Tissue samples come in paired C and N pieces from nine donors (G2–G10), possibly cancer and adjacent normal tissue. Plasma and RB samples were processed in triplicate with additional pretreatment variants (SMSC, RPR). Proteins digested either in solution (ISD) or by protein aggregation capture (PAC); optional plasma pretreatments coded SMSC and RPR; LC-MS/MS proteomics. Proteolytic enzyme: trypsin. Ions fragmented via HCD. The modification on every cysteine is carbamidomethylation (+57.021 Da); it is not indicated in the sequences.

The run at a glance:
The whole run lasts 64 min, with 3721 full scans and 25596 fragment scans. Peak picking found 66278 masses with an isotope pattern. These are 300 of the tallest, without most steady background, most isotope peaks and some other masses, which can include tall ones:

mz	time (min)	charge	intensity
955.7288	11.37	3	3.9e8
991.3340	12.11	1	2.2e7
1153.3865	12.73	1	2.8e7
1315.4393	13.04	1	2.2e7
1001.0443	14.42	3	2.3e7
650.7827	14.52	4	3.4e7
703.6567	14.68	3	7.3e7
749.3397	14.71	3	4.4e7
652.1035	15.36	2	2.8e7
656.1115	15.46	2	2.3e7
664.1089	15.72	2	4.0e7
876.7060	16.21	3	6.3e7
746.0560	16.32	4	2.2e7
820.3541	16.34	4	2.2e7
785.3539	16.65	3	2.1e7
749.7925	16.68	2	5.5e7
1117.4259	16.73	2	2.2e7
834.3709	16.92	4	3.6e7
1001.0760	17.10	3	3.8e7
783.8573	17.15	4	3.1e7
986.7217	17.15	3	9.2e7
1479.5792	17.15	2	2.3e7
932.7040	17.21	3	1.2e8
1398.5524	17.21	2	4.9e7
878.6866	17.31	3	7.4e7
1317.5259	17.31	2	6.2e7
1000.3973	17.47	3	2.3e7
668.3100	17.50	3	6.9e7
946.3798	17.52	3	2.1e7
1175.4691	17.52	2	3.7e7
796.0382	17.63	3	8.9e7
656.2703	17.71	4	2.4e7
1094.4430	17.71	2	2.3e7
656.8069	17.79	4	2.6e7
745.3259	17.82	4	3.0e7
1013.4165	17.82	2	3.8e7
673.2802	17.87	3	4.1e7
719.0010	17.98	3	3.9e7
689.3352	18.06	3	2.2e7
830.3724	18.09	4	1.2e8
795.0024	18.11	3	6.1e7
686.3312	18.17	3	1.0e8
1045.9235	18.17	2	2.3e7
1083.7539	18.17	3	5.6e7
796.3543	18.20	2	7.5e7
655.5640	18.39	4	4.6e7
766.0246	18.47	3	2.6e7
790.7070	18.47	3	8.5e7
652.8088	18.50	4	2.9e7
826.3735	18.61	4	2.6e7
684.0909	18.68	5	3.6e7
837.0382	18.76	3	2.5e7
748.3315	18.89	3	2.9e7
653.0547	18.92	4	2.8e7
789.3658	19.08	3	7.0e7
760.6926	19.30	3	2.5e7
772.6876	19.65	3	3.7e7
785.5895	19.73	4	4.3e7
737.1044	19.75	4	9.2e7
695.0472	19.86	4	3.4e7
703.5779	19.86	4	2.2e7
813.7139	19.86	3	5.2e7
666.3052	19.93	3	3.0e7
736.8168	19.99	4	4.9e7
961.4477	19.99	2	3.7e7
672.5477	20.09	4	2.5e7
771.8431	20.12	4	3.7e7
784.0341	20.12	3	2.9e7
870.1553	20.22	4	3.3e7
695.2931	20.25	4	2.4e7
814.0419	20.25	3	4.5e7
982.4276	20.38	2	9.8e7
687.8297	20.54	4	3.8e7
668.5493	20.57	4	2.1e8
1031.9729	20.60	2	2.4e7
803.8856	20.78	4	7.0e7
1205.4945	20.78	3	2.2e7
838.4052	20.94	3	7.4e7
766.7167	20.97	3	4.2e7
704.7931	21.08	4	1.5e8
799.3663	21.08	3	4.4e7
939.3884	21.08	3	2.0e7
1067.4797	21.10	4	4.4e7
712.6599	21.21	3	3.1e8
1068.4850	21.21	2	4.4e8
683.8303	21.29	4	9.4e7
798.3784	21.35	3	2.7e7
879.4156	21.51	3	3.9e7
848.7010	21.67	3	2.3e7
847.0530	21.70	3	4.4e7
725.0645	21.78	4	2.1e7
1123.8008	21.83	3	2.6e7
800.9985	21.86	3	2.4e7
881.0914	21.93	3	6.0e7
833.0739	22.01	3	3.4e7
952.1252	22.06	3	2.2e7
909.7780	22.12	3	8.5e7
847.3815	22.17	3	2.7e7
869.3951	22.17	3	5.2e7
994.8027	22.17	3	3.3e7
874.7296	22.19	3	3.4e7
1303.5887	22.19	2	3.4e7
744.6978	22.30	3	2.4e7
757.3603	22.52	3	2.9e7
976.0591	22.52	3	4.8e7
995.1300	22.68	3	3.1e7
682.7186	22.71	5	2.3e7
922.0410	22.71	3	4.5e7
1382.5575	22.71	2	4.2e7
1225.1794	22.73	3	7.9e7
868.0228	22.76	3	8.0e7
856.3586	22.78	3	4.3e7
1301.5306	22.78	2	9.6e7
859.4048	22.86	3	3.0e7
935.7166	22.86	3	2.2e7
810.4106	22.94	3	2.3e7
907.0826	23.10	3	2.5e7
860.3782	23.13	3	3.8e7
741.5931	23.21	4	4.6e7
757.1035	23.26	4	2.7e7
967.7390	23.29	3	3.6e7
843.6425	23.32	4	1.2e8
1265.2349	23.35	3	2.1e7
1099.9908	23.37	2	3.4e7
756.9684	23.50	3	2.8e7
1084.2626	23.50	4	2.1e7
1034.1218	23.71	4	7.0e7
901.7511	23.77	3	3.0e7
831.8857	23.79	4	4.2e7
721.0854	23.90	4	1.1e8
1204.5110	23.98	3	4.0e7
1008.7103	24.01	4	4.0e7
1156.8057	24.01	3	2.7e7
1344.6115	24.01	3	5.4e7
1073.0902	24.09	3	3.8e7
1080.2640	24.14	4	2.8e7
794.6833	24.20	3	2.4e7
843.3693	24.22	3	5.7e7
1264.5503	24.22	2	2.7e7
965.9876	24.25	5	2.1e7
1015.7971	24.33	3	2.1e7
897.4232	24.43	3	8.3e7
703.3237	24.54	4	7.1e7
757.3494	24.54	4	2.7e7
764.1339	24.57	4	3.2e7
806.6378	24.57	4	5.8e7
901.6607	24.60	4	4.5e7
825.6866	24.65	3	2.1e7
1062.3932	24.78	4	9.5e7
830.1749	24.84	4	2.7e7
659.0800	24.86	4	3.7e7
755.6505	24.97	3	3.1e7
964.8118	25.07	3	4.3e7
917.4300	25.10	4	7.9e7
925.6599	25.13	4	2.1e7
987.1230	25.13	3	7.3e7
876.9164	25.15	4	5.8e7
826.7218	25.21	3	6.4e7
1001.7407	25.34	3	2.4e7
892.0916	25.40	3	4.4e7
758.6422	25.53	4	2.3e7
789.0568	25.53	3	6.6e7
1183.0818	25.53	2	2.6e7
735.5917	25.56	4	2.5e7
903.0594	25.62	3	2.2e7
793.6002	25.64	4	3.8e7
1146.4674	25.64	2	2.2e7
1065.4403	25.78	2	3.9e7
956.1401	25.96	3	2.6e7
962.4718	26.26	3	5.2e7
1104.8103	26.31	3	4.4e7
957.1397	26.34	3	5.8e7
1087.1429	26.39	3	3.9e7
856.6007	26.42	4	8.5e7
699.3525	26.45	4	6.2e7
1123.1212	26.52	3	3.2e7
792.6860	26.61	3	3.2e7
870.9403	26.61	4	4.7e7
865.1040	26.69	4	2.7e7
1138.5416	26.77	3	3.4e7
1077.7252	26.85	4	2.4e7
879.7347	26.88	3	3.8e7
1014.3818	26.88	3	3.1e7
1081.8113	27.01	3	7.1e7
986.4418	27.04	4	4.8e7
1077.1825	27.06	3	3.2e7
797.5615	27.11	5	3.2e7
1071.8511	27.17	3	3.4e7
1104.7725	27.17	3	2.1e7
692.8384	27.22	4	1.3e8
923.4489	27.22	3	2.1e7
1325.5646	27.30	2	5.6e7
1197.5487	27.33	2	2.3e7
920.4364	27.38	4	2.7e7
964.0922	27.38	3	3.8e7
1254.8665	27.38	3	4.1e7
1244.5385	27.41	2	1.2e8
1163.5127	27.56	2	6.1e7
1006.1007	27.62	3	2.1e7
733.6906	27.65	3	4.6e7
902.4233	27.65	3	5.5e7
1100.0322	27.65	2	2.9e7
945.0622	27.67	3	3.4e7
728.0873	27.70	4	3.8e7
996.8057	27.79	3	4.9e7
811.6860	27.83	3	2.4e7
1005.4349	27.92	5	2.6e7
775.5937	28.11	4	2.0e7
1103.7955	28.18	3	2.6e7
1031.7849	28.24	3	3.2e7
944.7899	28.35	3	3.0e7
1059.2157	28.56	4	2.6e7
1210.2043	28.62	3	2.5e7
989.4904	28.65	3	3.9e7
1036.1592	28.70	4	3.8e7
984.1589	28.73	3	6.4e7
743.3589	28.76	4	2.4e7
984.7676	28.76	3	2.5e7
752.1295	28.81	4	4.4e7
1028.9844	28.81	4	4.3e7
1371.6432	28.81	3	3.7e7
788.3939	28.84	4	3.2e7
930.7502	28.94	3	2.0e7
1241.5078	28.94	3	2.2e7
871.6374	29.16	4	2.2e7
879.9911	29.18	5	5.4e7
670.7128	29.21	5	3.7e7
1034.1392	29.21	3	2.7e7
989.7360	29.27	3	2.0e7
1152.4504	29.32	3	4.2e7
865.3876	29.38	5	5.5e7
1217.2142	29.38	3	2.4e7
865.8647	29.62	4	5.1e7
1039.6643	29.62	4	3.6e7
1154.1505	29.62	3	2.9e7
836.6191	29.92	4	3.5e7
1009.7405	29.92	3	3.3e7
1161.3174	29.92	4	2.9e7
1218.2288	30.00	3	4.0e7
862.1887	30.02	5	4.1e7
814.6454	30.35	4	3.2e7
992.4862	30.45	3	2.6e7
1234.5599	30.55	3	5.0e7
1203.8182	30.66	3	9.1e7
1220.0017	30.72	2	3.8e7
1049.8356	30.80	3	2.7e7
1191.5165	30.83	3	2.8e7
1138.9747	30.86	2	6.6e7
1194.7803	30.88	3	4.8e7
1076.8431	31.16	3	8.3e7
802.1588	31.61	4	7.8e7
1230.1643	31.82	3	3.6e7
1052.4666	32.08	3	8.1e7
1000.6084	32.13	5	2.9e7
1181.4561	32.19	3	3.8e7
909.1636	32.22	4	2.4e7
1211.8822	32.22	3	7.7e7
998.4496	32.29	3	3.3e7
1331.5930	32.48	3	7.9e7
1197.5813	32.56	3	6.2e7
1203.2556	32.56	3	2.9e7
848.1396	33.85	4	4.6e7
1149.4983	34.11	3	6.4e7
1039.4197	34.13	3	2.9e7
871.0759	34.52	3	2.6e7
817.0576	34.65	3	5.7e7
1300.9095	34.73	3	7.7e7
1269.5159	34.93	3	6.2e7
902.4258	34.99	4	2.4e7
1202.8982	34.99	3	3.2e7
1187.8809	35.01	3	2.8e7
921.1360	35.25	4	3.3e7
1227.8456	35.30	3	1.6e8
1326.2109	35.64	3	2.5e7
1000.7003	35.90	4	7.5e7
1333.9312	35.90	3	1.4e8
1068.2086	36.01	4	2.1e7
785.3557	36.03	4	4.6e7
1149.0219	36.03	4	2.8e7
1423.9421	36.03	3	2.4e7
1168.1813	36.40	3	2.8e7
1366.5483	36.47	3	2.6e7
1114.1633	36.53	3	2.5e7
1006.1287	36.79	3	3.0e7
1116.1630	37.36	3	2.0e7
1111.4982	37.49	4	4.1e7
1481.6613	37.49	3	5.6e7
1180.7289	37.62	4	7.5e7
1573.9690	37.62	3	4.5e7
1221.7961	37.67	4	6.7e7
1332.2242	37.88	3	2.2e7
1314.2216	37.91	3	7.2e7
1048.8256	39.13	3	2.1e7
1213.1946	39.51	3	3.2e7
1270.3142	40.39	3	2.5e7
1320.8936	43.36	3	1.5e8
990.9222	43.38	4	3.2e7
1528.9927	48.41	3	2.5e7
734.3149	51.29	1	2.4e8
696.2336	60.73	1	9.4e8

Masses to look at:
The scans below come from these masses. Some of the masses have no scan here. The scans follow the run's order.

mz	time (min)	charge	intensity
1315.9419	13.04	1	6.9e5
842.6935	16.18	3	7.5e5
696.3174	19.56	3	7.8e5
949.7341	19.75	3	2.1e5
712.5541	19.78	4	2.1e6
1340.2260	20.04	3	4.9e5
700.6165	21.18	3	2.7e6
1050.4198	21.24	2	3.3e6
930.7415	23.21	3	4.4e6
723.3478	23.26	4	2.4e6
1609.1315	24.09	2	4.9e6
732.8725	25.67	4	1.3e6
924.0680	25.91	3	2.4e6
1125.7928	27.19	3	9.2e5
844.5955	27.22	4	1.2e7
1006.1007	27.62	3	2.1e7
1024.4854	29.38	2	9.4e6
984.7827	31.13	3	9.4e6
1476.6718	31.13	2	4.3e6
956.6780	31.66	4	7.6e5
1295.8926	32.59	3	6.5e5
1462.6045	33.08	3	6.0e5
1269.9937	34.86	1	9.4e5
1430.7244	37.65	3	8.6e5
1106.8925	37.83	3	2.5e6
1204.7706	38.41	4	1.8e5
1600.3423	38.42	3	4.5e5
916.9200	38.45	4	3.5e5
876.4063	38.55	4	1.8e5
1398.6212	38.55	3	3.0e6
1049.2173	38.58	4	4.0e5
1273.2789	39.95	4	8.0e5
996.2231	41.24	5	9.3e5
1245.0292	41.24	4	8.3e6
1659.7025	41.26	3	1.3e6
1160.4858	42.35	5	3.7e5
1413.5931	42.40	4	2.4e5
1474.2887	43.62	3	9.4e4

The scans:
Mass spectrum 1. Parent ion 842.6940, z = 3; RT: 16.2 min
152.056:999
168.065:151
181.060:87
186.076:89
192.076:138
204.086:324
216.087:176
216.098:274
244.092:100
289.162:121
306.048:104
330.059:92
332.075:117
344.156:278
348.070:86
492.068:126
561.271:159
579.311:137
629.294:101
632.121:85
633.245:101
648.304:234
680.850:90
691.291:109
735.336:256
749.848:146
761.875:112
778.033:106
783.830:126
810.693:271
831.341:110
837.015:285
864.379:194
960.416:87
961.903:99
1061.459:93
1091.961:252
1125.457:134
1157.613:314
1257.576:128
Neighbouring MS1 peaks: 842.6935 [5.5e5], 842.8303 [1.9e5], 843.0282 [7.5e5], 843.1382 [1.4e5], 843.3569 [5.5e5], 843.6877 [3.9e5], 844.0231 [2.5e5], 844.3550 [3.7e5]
Annotated peaks: 289.162 (y(3)); 561.271 (y(6)); 648.304 (y(7)); 735.336 (y(8)); 864.379 (y(9)); 1125.457 (y(11)); 691.291 (y(13)^2); 783.830 (y(15)^2); 961.903 (y(18)^2); 1091.961 (y(20)^2); 216.098 (b(2)); 344.156 (b(3)); 960.416 (b(8)); 1061.459 (y(11)-CH4SO); 837.015 (prec-NH3^3)
Best candidate: SQQPYNNQGQQQNM[+15.9949]ESSGSQGGR (firm)

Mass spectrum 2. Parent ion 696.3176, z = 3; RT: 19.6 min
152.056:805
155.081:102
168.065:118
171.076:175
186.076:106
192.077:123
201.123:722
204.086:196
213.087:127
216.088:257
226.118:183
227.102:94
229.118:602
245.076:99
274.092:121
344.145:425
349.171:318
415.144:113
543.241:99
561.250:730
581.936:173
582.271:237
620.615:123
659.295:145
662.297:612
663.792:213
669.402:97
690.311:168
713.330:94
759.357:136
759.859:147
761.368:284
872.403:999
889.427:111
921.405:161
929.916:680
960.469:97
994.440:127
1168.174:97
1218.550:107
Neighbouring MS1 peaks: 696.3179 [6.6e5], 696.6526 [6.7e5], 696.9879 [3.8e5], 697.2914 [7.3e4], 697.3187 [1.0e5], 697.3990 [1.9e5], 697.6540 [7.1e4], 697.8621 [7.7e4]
Annotated peaks: 349.171 (y(3)); 561.250 (y(5)); 662.297 (y(6)); 761.368 (y(7)); 889.427 (y(8)); 960.469 (y(9)); 1218.550 (y(11)); 759.357 (y(14)^2); 872.403 (y(16)^2); 581.936 (y(16)^3); 929.916 (y(17)^2); 994.440 (y(18)^2); 229.118 (b(2)); 344.145 (b(3)); 663.792 (b(12)^2); 713.330 (b(13)^2); 543.241 (y(5)-H2O); 921.405 (y(17)-NH3^2); 201.123 (a(2)); 690.311 (prec-H2O^3); 213.087 (int. DP); 227.102 (int. PE); 245.076 (int. ED); 415.144 (int. PDSD); 582.271 (y(16)^3 M+1); 759.859 (y(14)^2 M+1)
Best candidate: VEDPEGNKEEAQVTPDSDK (firm)

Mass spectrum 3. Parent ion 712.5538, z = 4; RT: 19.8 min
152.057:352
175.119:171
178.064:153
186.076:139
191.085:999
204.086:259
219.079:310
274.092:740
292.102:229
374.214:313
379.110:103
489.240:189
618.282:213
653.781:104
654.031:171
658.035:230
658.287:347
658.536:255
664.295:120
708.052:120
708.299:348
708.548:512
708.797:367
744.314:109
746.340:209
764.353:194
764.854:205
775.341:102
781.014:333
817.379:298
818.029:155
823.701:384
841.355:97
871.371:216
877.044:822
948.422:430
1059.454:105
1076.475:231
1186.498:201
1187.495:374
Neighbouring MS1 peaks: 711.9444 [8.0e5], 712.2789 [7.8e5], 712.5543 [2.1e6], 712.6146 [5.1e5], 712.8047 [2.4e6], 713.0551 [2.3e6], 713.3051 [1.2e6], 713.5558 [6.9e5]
Annotated peaks: 175.119 (y(1)); 374.214 (y(3)); 489.240 (y(4)); 618.282 (y(5)); 746.340 (y(6)); 817.379 (y(7)); 948.422 (y(8)); 1076.475 (y(9)); 664.295 (y(11)^2); 764.353 (y(13)^2); 781.014 (y(20)^3); 823.701 (y(21)^3); 877.044 (y(22)^3); 658.035 (y(22)^4); 219.079 (b(2)); 379.110 (b(3)); 1059.454 (y(9)-NH3); 191.085 (a(2)); 708.052 (prec-H2O^4); 708.299 (prec-NH3^4); 658.287 (y(22)^4 M+1); 658.536 (y(22)^4 M+2); 708.548 (prec-NH3^4 M+1); 708.797 (prec-NH3^4 M+2); 764.854 (y(13)^2 M+1)
Best candidate: SMCQGNRDENQSINHQMAQEDAQR (firm)

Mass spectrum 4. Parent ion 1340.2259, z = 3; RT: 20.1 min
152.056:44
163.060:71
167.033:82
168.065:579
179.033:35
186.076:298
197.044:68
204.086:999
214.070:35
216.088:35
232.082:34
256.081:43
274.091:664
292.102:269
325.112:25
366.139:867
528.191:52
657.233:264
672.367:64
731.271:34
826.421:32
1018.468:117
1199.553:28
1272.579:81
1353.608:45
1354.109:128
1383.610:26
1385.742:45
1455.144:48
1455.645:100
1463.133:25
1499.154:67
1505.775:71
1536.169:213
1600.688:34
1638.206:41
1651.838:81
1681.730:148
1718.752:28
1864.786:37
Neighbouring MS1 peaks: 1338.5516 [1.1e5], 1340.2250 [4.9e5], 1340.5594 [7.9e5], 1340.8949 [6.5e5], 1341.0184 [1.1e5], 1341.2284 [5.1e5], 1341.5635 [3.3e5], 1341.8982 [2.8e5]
Annotated peaks: none
Best candidate: none found

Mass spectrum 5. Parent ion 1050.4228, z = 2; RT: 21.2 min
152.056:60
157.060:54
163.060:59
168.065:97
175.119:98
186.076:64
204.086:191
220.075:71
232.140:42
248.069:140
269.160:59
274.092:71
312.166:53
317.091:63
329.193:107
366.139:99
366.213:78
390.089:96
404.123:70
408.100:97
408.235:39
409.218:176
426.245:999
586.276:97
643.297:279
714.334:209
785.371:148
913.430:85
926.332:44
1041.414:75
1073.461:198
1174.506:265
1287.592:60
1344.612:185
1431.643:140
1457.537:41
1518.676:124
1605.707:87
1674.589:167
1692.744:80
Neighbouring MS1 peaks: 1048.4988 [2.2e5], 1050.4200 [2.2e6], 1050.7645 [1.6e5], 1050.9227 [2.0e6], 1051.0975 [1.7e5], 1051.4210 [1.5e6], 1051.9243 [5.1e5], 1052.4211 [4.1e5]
Annotated peaks: 175.119 (y(1)); 232.140 (y(2)); 329.193 (y(3)); 426.245 (y(4)); 586.276 (y(5)); 643.297 (y(6)); 714.334 (y(7)); 785.371 (y(8)); 913.430 (y(9)); 1073.461 (y(10)); 1174.506 (y(11)); 1287.592 (y(12)); 1344.612 (y(13)); 1431.643 (y(14)); 1518.676 (y(15)); 1605.707 (y(16)); 1692.744 (y(17)); 248.069 (b(2)); 408.100 (b(3)); 926.332 (b(9)); 1457.537 (b(14)); 1674.589 (b(16)); 312.166 (y(3)-NH3); 408.235 (y(4)-H2O); 409.218 (y(4)-NH3); 390.089 (b(3)-H2O); 220.075 (a(2)); 1041.414 (prec-H2O^2)
Best candidate: CSCSSSSGLTCQAAGCPPGR (firm)

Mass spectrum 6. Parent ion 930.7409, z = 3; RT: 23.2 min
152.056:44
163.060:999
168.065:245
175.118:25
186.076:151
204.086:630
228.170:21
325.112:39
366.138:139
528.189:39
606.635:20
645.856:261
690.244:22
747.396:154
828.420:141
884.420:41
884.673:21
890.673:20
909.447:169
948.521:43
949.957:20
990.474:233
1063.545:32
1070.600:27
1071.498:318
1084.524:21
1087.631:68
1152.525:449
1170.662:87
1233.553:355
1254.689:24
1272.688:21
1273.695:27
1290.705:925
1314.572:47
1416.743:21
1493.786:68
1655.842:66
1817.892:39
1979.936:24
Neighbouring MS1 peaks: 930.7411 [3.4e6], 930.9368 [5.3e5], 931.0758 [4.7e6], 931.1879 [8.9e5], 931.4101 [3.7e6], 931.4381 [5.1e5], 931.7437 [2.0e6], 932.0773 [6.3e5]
Annotated peaks: 175.118 (y(1)); 228.170 (b(2)); 168.065 (HexNAc-2H2O oxonium); 186.076 (HexNAc-H2O oxonium); 204.086 (HexNAc oxonium); 366.138 (HexHexNAc oxonium); 528.189 (Hex2HexNAc oxonium); 606.635 (Y4^3); 645.856 (Y1^2); 747.396 (Y2^2); 828.420 (Y3^2); 909.447 (Y4^2); 990.474 (Y5^2); 1087.631 (Y0); 1290.705 (Y1); 1493.786 (Y2); 1655.842 (Y3); 1817.892 (Y4); 1979.936 (Y5)
Best candidate: VKDLMVINR carrying about 1703 Da of N-glycan of unsettled composition (good)

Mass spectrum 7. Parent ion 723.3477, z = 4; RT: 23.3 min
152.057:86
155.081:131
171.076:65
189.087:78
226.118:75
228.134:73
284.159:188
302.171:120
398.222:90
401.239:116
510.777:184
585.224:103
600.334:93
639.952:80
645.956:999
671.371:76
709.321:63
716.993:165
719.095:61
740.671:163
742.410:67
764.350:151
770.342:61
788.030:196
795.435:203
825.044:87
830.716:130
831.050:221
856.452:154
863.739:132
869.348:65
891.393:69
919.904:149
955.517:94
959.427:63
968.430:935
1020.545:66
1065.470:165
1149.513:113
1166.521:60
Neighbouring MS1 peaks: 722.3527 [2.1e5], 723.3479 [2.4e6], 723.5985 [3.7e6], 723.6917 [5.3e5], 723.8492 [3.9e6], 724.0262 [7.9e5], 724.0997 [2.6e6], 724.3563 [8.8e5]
Annotated peaks: 709.321 (y(5)); 869.348 (y(6)); 1065.470 (y(8)); 1166.521 (y(9)); 891.393 (y(16)^2); 919.904 (y(17)^2); 645.956 (y(18)^3); 716.993 (y(21)^3); 740.671 (y(22)^3); 764.350 (y(23)^3); 788.030 (y(24)^3); 830.716 (y(25)^3); 863.739 (y(26)^3); 189.087 (b(2)); 302.171 (b(3)); 401.239 (b(4)); 600.334 (b(6)); 671.371 (b(7)); 742.410 (b(8)); 856.452 (b(10)); 955.517 (b(11)); 959.427 (y(18)-H2O^2); 171.076 (b(2)-H2O); 284.159 (b(3)-H2O); 719.095 (prec-NH3^4); 155.081 (int. PG); 228.134 (int. VQ); 831.050 (y(25)^3 M+1)
Best candidate: TSIVQAAAGGVPGGGSNN[+0.9840]GKTPVCHQCHK (fair) / TSIVQAAAGGVPGGGSN[+0.9840]NGKTPVCHQCHK (speculative)
Positional isomers that this scan does not fully resolve.

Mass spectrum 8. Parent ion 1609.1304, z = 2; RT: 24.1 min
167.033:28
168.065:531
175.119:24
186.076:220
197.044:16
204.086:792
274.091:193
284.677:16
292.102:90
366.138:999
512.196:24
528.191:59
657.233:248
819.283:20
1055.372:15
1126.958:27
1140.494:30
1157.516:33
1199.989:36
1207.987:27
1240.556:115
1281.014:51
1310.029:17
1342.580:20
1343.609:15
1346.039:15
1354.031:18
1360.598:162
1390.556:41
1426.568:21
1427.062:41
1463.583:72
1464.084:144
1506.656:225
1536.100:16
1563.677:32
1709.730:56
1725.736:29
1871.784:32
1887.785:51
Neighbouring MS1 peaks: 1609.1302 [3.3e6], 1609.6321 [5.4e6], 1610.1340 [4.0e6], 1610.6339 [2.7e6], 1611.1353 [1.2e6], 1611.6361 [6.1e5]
Annotated peaks: none
Best candidate: unassigned

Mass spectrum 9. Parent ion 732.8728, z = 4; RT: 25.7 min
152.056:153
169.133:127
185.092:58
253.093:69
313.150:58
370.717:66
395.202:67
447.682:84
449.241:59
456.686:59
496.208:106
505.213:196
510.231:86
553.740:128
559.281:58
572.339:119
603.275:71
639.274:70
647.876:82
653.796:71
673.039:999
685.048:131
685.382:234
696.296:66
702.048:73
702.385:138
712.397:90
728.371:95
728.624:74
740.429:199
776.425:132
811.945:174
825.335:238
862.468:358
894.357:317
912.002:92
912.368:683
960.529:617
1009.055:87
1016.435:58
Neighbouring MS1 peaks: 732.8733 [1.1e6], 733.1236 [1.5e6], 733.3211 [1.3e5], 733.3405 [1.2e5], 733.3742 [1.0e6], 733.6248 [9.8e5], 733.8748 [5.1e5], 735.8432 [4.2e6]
Annotated peaks: 572.339 (y(5)); 740.429 (y(7)); 370.717 (y(7)^2); 647.876 (y(12)^2); 712.397 (y(13)^2); 776.425 (y(14)^2); 811.945 (y(15)^2); 862.468 (y(16)^2); 912.002 (y(17)^2); 960.529 (y(18)^2); 1009.055 (y(19)^2); 673.039 (y(19)^3); 702.048 (y(20)^3); 395.202 (b(4)); 510.231 (b(5)); 639.274 (b(6)); 696.296 (b(7)); 825.335 (b(8)); 912.368 (b(9)); 456.686 (b(9)^2); 505.213 (b(10)^2); 553.740 (b(11)^2); 603.275 (b(12)^2); 653.796 (b(13)^2); 894.357 (b(9)-H2O); 447.682 (b(9)-H2O^2); 496.208 (b(10)-H2O^2); 728.371 (prec-H2O^4); 185.092 (int. SP); 253.093 (int. HD); 313.150 (int. PTN); 702.385 (y(20)^3 M+1); 728.624 (prec-H2O^4 M+1)
Best candidate: SAVHDEGESPPVTAQETTRPVPAPTNLK (firm)

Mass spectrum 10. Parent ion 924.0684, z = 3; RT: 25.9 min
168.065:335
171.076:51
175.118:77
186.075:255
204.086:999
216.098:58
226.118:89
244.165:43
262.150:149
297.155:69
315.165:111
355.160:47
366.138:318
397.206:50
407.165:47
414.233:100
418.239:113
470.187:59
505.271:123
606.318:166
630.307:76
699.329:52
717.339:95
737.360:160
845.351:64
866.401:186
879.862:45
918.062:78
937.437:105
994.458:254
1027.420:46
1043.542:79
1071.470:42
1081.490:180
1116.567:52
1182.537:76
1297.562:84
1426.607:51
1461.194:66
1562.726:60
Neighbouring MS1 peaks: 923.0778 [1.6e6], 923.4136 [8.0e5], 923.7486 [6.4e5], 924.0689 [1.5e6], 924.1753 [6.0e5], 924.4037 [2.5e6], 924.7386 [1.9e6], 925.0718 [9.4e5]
Annotated peaks: 175.118 (y(1)); 262.150 (y(2)); 418.239 (y(4)); 505.271 (y(5)); 606.318 (y(6)); 737.360 (y(7)); 866.401 (y(8)); 937.437 (y(9)); 994.458 (y(10)); 1081.490 (y(11)); 1182.537 (y(12)); 1297.562 (y(13)); 1426.607 (y(14)); 216.098 (b(2)); 315.165 (b(3)); 414.233 (b(4)); 630.307 (b(6)); 717.339 (b(7)); 297.155 (b(3)-H2O); 397.206 (b(4)-NH3); 699.329 (b(7)-H2O); 918.062 (prec-H2O^3); 226.118 (int. PQ); 355.160 (int. PQE); 470.187 (int. PQED)
Best candidate: QSVVSESPQEDSAEDTSGAEMTSGVSR (firm)

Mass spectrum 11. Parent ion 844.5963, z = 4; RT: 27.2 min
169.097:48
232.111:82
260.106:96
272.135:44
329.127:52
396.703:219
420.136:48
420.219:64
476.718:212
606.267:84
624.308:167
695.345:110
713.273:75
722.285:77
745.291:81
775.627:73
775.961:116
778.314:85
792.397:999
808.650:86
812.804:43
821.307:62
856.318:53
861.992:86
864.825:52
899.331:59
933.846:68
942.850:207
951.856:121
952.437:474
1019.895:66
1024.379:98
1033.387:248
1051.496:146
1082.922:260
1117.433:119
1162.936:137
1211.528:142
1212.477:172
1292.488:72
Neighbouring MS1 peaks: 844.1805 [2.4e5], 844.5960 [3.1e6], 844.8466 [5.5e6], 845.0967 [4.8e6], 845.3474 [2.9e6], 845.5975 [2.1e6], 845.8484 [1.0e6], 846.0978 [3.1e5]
Annotated peaks: 420.219 (y(4)); 624.308 (y(6)); 695.345 (y(7)); 792.397 (y(8)); 396.703 (y(8)^2); 952.437 (y(9)); 476.718 (y(9)^2); 1051.496 (y(10)); 1211.528 (y(11)); 606.267 (y(11)^2); 272.135 (b(2)); 713.273 (b(12)^2); 821.307 (b(14)^2); 864.825 (b(15)^2); 951.856 (b(17)^2); 1033.387 (b(18)^2); 1082.922 (b(19)^2); 722.285 (b(19)^3); 1162.936 (b(20)^2); 775.627 (b(20)^3); 1212.477 (b(21)^2); 808.650 (b(21)^3); 1292.488 (b(22)^2); 861.992 (b(22)^3); 856.318 (b(15)-NH3^2); 899.331 (b(16)-H2O^2); 942.850 (b(17)-H2O^2); 1024.379 (b(18)-H2O^2); 169.097 (int. PA); 232.111 (int. VC-CO); 260.106 (int. VC); 329.127 (int. CPA); 420.136 (int. CVC); 775.961 (b(20)^3 M+1)
Best candidate: DRPCQNGGQCHDSESSSYVCVCPAGFTGSR (good)

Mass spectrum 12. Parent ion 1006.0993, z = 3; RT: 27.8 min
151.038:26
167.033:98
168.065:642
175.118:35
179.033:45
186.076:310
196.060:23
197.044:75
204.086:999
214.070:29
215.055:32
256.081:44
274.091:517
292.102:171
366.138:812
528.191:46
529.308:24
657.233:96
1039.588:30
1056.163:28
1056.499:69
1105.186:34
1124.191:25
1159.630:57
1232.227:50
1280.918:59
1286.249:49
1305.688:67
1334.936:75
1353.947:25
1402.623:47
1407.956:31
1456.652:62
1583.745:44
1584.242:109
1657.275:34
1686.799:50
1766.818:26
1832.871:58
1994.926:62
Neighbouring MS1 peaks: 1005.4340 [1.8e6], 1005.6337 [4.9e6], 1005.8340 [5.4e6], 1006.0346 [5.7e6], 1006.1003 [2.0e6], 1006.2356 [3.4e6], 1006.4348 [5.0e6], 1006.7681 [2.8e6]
Annotated peaks: 175.118 (y(1))
Best candidate: LEQQMNSASGSSSN[+0.9840]GSSINMSGIDNGEGTR (speculative) / LEQQMNSASGSSSNGSSINMSGIDN[+0.9840]GEGTR (speculative) / M[+15.9949]SYDYHQSWSRDGGPRGSGQGSGGGGGGSR (speculative)

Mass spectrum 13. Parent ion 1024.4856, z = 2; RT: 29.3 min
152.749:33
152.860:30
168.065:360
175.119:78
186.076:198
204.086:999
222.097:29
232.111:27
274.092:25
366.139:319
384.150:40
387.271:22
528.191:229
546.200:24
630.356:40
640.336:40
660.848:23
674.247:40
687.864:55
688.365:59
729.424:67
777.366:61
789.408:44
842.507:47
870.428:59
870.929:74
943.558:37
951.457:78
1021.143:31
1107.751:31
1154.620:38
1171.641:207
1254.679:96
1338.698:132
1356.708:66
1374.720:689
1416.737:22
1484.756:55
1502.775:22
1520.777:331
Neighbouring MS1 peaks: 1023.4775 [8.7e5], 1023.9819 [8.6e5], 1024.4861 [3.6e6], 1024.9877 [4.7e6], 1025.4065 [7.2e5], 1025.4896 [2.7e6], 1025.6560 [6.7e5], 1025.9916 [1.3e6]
Annotated peaks: 175.119 (y(1)); 387.271 (y(3)); 630.356 (y(5)); 729.424 (y(6)); 842.507 (y(7)); 943.558 (y(8)); 168.065 (HexNAc-2H2O oxonium); 186.076 (HexNAc-H2O oxonium); 204.086 (HexNAc oxonium); 366.139 (HexHexNAc oxonium); 528.191 (Hex2HexNAc oxonium); 687.864 (Y1^2); 789.408 (Y2^2); 870.428 (Y3^2); 951.457 (Y4^2); 1171.641 (Y0); 1374.720 (Y1); 1520.777 (Y1+Fuc); 688.365 (Y1^2 M+1); 870.929 (Y3^2 M+1)
Best candidate: NNTIVNELVR, glycosylated (about 876 Da of glycan, composition uncertain) (good)

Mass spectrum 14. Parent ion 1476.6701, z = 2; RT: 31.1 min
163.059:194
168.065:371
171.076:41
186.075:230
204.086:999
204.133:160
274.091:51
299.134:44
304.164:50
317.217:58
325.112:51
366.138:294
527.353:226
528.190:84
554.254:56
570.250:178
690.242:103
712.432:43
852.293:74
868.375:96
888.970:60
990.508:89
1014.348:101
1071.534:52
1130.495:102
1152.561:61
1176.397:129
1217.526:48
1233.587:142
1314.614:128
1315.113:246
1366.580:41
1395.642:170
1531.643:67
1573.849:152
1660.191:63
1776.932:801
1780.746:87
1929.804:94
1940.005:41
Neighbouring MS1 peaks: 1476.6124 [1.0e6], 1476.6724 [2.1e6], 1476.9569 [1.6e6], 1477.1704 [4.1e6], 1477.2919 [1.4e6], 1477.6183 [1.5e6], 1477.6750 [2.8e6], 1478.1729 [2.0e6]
Annotated peaks: 204.133 (y(2)); 317.217 (y(3)); 527.353 (y(5)); 712.432 (y(7)); 304.164 (b(3)); 168.065 (HexNAc-2H2O oxonium); 186.075 (HexNAc-H2O oxonium); 204.086 (HexNAc oxonium); 366.138 (HexHexNAc oxonium); 528.190 (Hex2HexNAc oxonium); 888.970 (Y1^2); 990.508 (Y2^2); 1071.534 (Y3^2); 1152.561 (Y4^2); 1233.587 (Y5^2); 1573.849 (Y0); 1776.932 (Y1)
Best candidate: GVFITNETGQPLIGK carrying about 1378 Da of N-glycan of unsettled composition (good)

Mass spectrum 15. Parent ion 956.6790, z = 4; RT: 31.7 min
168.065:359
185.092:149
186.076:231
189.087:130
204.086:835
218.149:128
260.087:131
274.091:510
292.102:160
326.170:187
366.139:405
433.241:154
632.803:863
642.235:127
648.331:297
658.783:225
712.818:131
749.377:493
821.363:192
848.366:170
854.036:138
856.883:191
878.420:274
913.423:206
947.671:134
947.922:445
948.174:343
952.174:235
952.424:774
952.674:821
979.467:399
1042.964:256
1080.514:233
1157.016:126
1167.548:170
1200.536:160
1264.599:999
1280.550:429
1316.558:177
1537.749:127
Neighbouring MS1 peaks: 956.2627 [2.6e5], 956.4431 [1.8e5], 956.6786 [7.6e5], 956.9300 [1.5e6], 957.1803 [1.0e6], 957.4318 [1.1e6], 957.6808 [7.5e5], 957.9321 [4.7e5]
Annotated peaks: 218.149 (y(2)); 433.241 (y(4)); 648.331 (y(6)); 749.377 (y(7)); 878.420 (y(8)); 979.467 (y(9)); 1080.514 (y(10)); 1167.548 (y(11)); 1264.599 (y(12)); 632.803 (y(12)^2); 712.818 (y(13)^2); 1316.558 (b(12)); 658.783 (b(12)^2); 821.363 (b(15)^2); 856.883 (b(16)^2); 913.423 (b(17)^2); 1042.964 (b(20)^2); 1157.016 (b(22)^2); 1200.536 (b(23)^2); 1280.550 (b(24)^2); 854.036 (b(24)^3); 848.366 (b(16)-NH3^2); 189.087 (a(2)); 952.174 (prec-H2O^4); 952.424 (prec-NH3^4); 185.092 (int. PS); 260.087 (int. SGD); 326.170 (int. DPI); 642.235 (int. PADDQD); 952.674 (prec-NH3^4 M+1)
Best candidate: SEDSKKPADDQDPIDALSGDLDSCPSTTETSQNTAK (good)

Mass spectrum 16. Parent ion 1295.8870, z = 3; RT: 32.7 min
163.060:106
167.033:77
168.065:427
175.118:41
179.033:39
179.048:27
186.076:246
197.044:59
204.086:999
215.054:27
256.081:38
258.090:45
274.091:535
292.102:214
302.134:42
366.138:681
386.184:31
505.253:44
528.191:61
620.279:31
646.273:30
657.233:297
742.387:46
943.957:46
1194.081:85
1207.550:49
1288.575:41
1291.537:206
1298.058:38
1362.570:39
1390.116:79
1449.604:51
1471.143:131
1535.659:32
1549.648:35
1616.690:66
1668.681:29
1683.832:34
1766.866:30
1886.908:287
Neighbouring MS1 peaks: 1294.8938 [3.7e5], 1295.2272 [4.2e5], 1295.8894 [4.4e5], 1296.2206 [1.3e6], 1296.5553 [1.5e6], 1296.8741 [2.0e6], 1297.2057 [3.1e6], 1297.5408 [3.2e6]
Annotated peaks: none
Best candidate: unassigned

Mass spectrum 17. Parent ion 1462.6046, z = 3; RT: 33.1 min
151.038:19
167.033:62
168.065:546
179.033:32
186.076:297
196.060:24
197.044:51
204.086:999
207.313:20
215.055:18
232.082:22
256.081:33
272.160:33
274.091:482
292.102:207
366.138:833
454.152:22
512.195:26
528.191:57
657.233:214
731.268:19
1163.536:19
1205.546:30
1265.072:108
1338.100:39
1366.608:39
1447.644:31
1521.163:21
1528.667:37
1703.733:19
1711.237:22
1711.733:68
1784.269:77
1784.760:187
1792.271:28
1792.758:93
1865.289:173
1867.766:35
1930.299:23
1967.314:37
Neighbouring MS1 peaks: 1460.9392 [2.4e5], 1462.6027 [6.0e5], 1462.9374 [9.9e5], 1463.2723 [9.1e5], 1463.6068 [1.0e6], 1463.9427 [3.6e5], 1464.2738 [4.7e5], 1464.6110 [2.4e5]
Annotated peaks: none
Best candidate: not identified

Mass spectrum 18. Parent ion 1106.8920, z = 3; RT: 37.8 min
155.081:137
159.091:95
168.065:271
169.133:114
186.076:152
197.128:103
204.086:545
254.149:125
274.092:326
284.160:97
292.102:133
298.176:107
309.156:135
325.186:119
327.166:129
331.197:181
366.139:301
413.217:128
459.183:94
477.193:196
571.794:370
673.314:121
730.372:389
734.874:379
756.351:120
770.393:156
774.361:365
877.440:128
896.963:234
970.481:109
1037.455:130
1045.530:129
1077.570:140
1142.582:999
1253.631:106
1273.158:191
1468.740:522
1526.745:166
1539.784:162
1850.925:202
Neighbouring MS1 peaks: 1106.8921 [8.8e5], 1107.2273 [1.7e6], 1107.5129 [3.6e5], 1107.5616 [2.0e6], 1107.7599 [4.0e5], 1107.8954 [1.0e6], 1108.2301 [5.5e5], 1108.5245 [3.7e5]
Annotated peaks: 331.197 (y(3)); 730.372 (y(7)); 877.440 (y(8)); 1045.530 (y(10)); 1142.582 (y(11)); 571.794 (y(11)^2); 1468.740 (y(14)); 734.874 (y(14)^2); 1539.784 (y(15)); 770.393 (y(15)^2); 896.963 (y(18)^2); 1273.158 (y(25)^2); 477.193 (b(5)); 673.314 (b(7)); 774.361 (b(8)); 970.481 (b(10)); 1253.631 (b(13)); 1526.745 (b(15)); 1850.925 (b(19)); 459.183 (b(5)-H2O); 756.351 (b(8)-H2O); 155.081 (int. PG); 169.133 (int. PV-CO); 197.128 (int. PV); 254.149 (int. PGV); 284.160 (int. PVS); 298.176 (int. PVT); 309.156 (int. PTQ-H2O); 325.186 (int. QPV); 327.166 (int. PTQ); 413.217 (int. PPAF); 159.091 (Imm-W)
Best candidate: SSSSQPVTPVSPVWSPGVAPTQPPAFPTSNPSK (good)

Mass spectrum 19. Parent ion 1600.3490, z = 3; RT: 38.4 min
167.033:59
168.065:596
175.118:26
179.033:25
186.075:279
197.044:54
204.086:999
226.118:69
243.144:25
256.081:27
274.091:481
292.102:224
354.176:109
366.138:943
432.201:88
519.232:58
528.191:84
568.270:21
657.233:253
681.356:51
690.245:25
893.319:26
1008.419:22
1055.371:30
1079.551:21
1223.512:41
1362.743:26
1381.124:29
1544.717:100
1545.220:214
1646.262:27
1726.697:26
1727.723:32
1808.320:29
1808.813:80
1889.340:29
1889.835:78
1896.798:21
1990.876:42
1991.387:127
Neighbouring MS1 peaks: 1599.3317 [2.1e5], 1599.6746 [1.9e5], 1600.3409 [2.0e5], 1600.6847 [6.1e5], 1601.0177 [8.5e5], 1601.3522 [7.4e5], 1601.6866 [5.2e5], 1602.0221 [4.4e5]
Annotated peaks: 175.118 (y(1)); 432.201 (y(3)); 519.232 (y(4)); 1008.419 (y(8)); 1223.512 (y(10)); 681.356 (b(6)); 1079.551 (b(10)); 1362.743 (b(13)); 168.065 (HexNAc-2H2O oxonium); 186.075 (HexNAc-H2O oxonium); 204.086 (HexNAc oxonium); 274.091 (NeuAc-H2O oxonium); 292.102 (NeuAc oxonium); 366.138 (HexHexNAc oxonium); 528.191 (Hex2HexNAc oxonium); 657.233 (HexHexNAcNeuAc oxonium); 1544.717 (Y1^2); 1646.262 (Y2^2); 1808.320 (Y4^2); 1889.340 (Y5^2); 226.118 (int. PQ); 354.176 (int. PQQ); 1545.220 (Y1^2 M+1); 1808.813 (Y4^2 M+1); 1889.835 (Y5^2 M+1)
Best candidate: VDIPQQPMGIIAVANDTNSCELSPCR plus an N-glycan of composition HexNAc4Hex5NeuAc1 (+1913.677 Da), site not determined (good)

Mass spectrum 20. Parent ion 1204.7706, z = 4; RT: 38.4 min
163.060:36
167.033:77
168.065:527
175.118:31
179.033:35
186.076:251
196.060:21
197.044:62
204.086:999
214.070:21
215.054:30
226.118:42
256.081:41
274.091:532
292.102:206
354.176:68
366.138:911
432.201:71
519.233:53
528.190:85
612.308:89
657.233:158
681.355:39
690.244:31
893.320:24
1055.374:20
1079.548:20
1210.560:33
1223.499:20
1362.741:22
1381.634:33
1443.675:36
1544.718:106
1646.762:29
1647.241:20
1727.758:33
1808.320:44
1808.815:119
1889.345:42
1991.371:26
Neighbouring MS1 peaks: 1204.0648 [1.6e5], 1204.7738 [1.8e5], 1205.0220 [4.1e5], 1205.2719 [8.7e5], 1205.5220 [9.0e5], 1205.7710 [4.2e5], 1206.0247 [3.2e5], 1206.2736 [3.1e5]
Annotated peaks: 175.118 (y(1)); 432.201 (y(3)); 519.233 (y(4)); 681.355 (b(6)); 1079.548 (b(10)); 1362.741 (b(13)); 168.065 (HexNAc-2H2O oxonium); 186.076 (HexNAc-H2O oxonium); 204.086 (HexNAc oxonium); 366.138 (HexHexNAc oxonium); 528.190 (Hex2HexNAc oxonium); 1544.718 (Y1^2); 1808.320 (Y4^2); 1889.345 (Y5^2); 226.118 (int. PQ); 354.176 (int. PQQ); 1808.815 (Y4^2 M+1)
Best candidate: VDIPQQPMGIIAVANDTNSCELSPCR with an N-glycan of about 1931 Da, composition not settled (good)

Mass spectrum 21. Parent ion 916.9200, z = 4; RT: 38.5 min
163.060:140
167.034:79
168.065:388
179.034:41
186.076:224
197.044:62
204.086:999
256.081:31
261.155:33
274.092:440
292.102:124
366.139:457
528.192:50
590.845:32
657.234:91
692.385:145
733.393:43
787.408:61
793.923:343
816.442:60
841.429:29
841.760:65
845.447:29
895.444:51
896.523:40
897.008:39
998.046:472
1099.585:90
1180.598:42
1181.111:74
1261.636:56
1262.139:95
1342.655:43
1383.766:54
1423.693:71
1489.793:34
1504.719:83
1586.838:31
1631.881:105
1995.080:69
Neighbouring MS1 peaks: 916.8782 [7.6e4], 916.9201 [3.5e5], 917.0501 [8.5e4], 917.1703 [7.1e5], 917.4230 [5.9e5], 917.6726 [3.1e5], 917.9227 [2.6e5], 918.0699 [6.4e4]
Annotated peaks: none
Best candidate: no confident match

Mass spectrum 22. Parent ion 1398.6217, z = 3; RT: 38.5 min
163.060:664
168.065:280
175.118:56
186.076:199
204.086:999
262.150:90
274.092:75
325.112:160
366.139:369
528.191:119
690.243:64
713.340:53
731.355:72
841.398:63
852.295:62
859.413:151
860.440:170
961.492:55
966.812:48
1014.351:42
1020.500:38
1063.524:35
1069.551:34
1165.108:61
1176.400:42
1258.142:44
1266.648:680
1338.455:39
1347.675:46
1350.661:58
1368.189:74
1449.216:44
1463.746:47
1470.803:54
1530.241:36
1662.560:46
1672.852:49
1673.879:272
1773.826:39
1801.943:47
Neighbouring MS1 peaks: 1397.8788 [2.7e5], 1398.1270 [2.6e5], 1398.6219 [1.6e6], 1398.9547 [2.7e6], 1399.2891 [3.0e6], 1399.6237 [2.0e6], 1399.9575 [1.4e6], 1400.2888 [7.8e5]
Annotated peaks: 175.118 (y(1)); 262.150 (y(2)); 1470.803 (y(13)); 731.355 (b(8)); 859.413 (b(9)); 1069.551 (b(11)); 1672.852 (b(16)); 713.340 (b(8)-H2O); 841.398 (b(9)-H2O); 168.065 (HexNAc-2H2O oxonium); 186.076 (HexNAc-H2O oxonium); 204.086 (HexNAc oxonium); 366.139 (HexHexNAc oxonium); 528.191 (Hex2HexNAc oxonium); 1020.500 (Y4^3); 1165.108 (Y0^2); 1266.648 (Y1^2); 1368.189 (Y2^2); 1449.216 (Y3^2); 1530.241 (Y4^2)
Best candidate: TAADTTGLQPILNQFTPANISR, glycosylated (about 1865 Da of glycan, composition uncertain) (good)

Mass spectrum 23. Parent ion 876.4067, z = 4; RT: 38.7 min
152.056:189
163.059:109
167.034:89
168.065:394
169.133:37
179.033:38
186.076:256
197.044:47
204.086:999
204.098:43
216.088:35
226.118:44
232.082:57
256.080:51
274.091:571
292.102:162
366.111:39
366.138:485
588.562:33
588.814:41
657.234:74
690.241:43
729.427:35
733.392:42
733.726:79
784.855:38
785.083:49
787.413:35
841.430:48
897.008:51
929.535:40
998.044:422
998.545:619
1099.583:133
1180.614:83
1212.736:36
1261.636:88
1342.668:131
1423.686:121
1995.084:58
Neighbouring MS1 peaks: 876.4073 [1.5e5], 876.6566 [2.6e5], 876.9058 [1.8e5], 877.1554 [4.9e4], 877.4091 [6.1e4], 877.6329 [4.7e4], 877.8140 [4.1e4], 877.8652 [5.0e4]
Annotated peaks: 729.427 (y(6)); 929.535 (y(8)); 1212.736 (y(11)); 168.065 (HexNAc-2H2O oxonium); 186.076 (HexNAc-H2O oxonium); 204.086 (HexNAc oxonium); 274.091 (NeuAc-H2O oxonium); 292.102 (NeuAc oxonium); 366.138 (HexHexNAc oxonium); 657.234 (HexHexNAcNeuAc oxonium); 733.392 (Y2^3); 787.413 (Y3^3); 841.430 (Y4^3); 998.044 (Y1^2); 1099.583 (Y2^2); 1180.614 (Y3^2); 1261.636 (Y4^2); 1342.668 (Y5^2); 1995.084 (Y1); 733.726 (Y2^3 M+1); 998.545 (Y1^2 M+1)
Best candidate: IN[+1710.5977]NTHALVSLLQNLNK (good)

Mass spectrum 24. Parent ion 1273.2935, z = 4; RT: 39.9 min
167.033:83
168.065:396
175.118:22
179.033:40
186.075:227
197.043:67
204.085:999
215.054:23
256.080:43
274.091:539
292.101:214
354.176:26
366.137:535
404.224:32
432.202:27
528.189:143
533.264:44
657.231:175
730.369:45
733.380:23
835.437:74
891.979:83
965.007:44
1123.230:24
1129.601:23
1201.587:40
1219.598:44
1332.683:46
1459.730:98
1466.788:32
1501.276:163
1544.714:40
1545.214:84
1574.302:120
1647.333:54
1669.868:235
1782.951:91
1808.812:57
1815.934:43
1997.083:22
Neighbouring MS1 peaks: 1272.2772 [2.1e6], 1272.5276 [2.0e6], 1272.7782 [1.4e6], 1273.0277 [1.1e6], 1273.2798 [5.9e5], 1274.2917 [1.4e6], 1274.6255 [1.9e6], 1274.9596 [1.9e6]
Annotated peaks: none
Best candidate: none found

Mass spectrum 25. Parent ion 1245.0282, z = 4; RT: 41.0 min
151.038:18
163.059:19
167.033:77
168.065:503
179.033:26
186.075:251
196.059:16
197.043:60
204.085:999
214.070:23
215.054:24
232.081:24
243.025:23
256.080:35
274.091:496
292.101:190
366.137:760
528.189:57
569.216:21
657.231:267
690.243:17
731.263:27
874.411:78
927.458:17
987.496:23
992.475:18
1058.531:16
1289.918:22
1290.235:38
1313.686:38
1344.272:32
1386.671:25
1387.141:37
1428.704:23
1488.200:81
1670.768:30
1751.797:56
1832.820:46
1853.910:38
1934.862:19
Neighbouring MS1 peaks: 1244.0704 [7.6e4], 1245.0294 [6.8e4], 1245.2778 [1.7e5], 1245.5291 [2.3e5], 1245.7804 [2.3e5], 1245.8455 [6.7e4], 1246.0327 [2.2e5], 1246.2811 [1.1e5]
Annotated peaks: 874.411 (y(8)); 987.496 (y(9)); 1058.531 (y(10)); 1313.686 (y(13)); 1428.704 (y(14)); 1853.910 (y(18)); 927.458 (y(18)^2); 168.065 (HexNAc-2H2O oxonium); 186.075 (HexNAc-H2O oxonium); 204.085 (HexNAc oxonium); 274.091 (NeuAc-H2O oxonium); 292.101 (NeuAc oxonium); 366.137 (HexHexNAc oxonium); 528.189 (Hex2HexNAc oxonium); 657.231 (HexHexNAcNeuAc oxonium); 992.475 (Y1^3); 1386.671 (Y0^2); 1488.200 (Y1^2); 1670.768 (Y3^2); 1751.797 (Y4^2); 1832.820 (Y5^2)
Best candidate: NISDGFDGIPDNVDAALALPAHSYSGR, glycosylated (about 2205 Da of glycan, composition uncertain) (good)

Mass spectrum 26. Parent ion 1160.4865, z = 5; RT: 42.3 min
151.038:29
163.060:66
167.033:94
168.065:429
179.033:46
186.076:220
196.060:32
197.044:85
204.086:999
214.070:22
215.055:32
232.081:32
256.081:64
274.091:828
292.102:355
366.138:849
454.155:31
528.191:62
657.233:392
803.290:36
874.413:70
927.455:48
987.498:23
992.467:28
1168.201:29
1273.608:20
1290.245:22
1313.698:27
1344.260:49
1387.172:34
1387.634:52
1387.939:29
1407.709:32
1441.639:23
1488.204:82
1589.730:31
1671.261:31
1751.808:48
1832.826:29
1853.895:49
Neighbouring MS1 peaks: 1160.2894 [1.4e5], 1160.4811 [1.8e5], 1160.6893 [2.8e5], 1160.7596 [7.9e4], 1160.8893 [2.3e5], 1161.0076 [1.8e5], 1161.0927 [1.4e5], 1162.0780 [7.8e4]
Annotated peaks: none
Best candidate: no reliable match

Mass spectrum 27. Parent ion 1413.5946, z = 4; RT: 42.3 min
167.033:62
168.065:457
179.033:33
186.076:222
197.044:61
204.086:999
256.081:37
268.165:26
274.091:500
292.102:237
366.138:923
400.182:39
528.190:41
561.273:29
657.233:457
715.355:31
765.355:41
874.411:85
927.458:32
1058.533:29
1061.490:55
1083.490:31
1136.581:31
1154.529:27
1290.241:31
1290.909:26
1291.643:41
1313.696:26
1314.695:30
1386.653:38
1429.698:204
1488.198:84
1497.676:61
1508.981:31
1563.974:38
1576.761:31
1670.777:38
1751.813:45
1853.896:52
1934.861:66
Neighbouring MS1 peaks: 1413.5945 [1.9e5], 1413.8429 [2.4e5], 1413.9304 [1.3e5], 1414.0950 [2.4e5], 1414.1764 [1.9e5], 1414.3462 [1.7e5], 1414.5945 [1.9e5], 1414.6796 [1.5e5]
Annotated peaks: none
Best candidate: no reliable match

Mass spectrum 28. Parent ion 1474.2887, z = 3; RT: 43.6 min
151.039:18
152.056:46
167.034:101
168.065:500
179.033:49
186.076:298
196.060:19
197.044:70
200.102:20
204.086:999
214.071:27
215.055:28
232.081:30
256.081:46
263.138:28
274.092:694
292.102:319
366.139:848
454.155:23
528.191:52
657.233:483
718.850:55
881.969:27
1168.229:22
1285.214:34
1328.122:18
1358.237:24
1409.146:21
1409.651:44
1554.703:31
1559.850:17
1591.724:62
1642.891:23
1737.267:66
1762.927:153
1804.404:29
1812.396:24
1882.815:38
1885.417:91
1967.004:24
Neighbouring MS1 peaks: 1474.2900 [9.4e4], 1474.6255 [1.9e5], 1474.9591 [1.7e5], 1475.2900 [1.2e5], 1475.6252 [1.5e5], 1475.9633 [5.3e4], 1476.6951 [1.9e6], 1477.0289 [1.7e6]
Annotated peaks: none
Best candidate: none found

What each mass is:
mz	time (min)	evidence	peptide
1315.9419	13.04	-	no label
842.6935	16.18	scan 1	SQQPYNNQGQQQNM[+15.9949]ESSGSQGGR
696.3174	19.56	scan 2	VEDPEGNKEEAQVTPDSDK
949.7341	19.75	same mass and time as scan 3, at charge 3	SMCQGNRDENQSINHQMAQEDAQR
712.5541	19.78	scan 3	SMCQGNRDENQSINHQMAQEDAQR
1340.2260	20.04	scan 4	no label
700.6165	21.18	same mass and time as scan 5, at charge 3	CSCSSSSGLTCQAAGCPPGR
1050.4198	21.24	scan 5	CSCSSSSGLTCQAAGCPPGR
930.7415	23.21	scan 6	VKDLMVINR plus an N-glycan near 1703 Da; its composition is open
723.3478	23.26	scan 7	TSIVQAAAGGVPGGGSNN[+0.9840]GKTPVCHQCHK (site uncertain)
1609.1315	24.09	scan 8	no label
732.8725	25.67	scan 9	SAVHDEGESPPVTAQETTRPVPAPTNLK
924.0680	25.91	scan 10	QSVVSESPQEDSAEDTSGAEMTSGVSR
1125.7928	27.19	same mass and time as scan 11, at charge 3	DRPCQNGGQCHDSESSSYVCVCPAGFTGSR
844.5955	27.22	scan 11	DRPCQNGGQCHDSESSSYVCVCPAGFTGSR
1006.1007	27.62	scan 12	LEQQMNSASGSSSN[+0.9840]GSSINMSGIDNGEGTR (only a guess)
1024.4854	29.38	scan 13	NNTIVNELVR plus an N-glycan near 876 Da; its composition is open
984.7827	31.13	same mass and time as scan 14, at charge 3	GVFITNETGQPLIGK, glycosylated (about 1378 Da of glycan, composition uncertain)
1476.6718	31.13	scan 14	GVFITNETGQPLIGK, glycosylated (about 1378 Da of glycan, composition uncertain)
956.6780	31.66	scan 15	SEDSKKPADDQDPIDALSGDLDSCPSTTETSQNTAK
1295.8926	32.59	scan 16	no label
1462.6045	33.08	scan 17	no label
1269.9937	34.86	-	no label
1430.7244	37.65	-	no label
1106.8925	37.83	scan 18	SSSSQPVTPVSPVWSPGVAPTQPPAFPTSNPSK
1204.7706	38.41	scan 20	VDIPQQPMGIIAVANDTNSCELSPCR, glycosylated (about 1931 Da of glycan, composition uncertain)
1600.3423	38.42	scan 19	VDIPQQPMGIIAVANDTNSCELSPCR, carrying an N-glycan of composition HexNAc4Hex5NeuAc1 (+1913.677 Da) at an undetermined site
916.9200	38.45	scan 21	no label
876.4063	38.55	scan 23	IN[+1710.5977]NTHALVSLLQNLNK
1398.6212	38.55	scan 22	TAADTTGLQPILNQFTPANISR with an N-glycan of about 1865 Da, composition not settled
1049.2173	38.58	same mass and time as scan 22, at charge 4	TAADTTGLQPILNQFTPANISR with an N-glycan of about 1865 Da, composition not settled
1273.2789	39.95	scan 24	no label
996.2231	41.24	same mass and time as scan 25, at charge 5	NISDGFDGIPDNVDAALALPAHSYSGR carrying about 2205 Da of N-glycan of unsettled composition
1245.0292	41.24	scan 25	NISDGFDGIPDNVDAALALPAHSYSGR, glycosylated (about 2205 Da of glycan, composition uncertain)
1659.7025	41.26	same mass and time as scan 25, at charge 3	NISDGFDGIPDNVDAALALPAHSYSGR plus an N-glycan near 2205 Da; its composition is open
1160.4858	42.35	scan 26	no label
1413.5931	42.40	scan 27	no label
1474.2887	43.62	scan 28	no label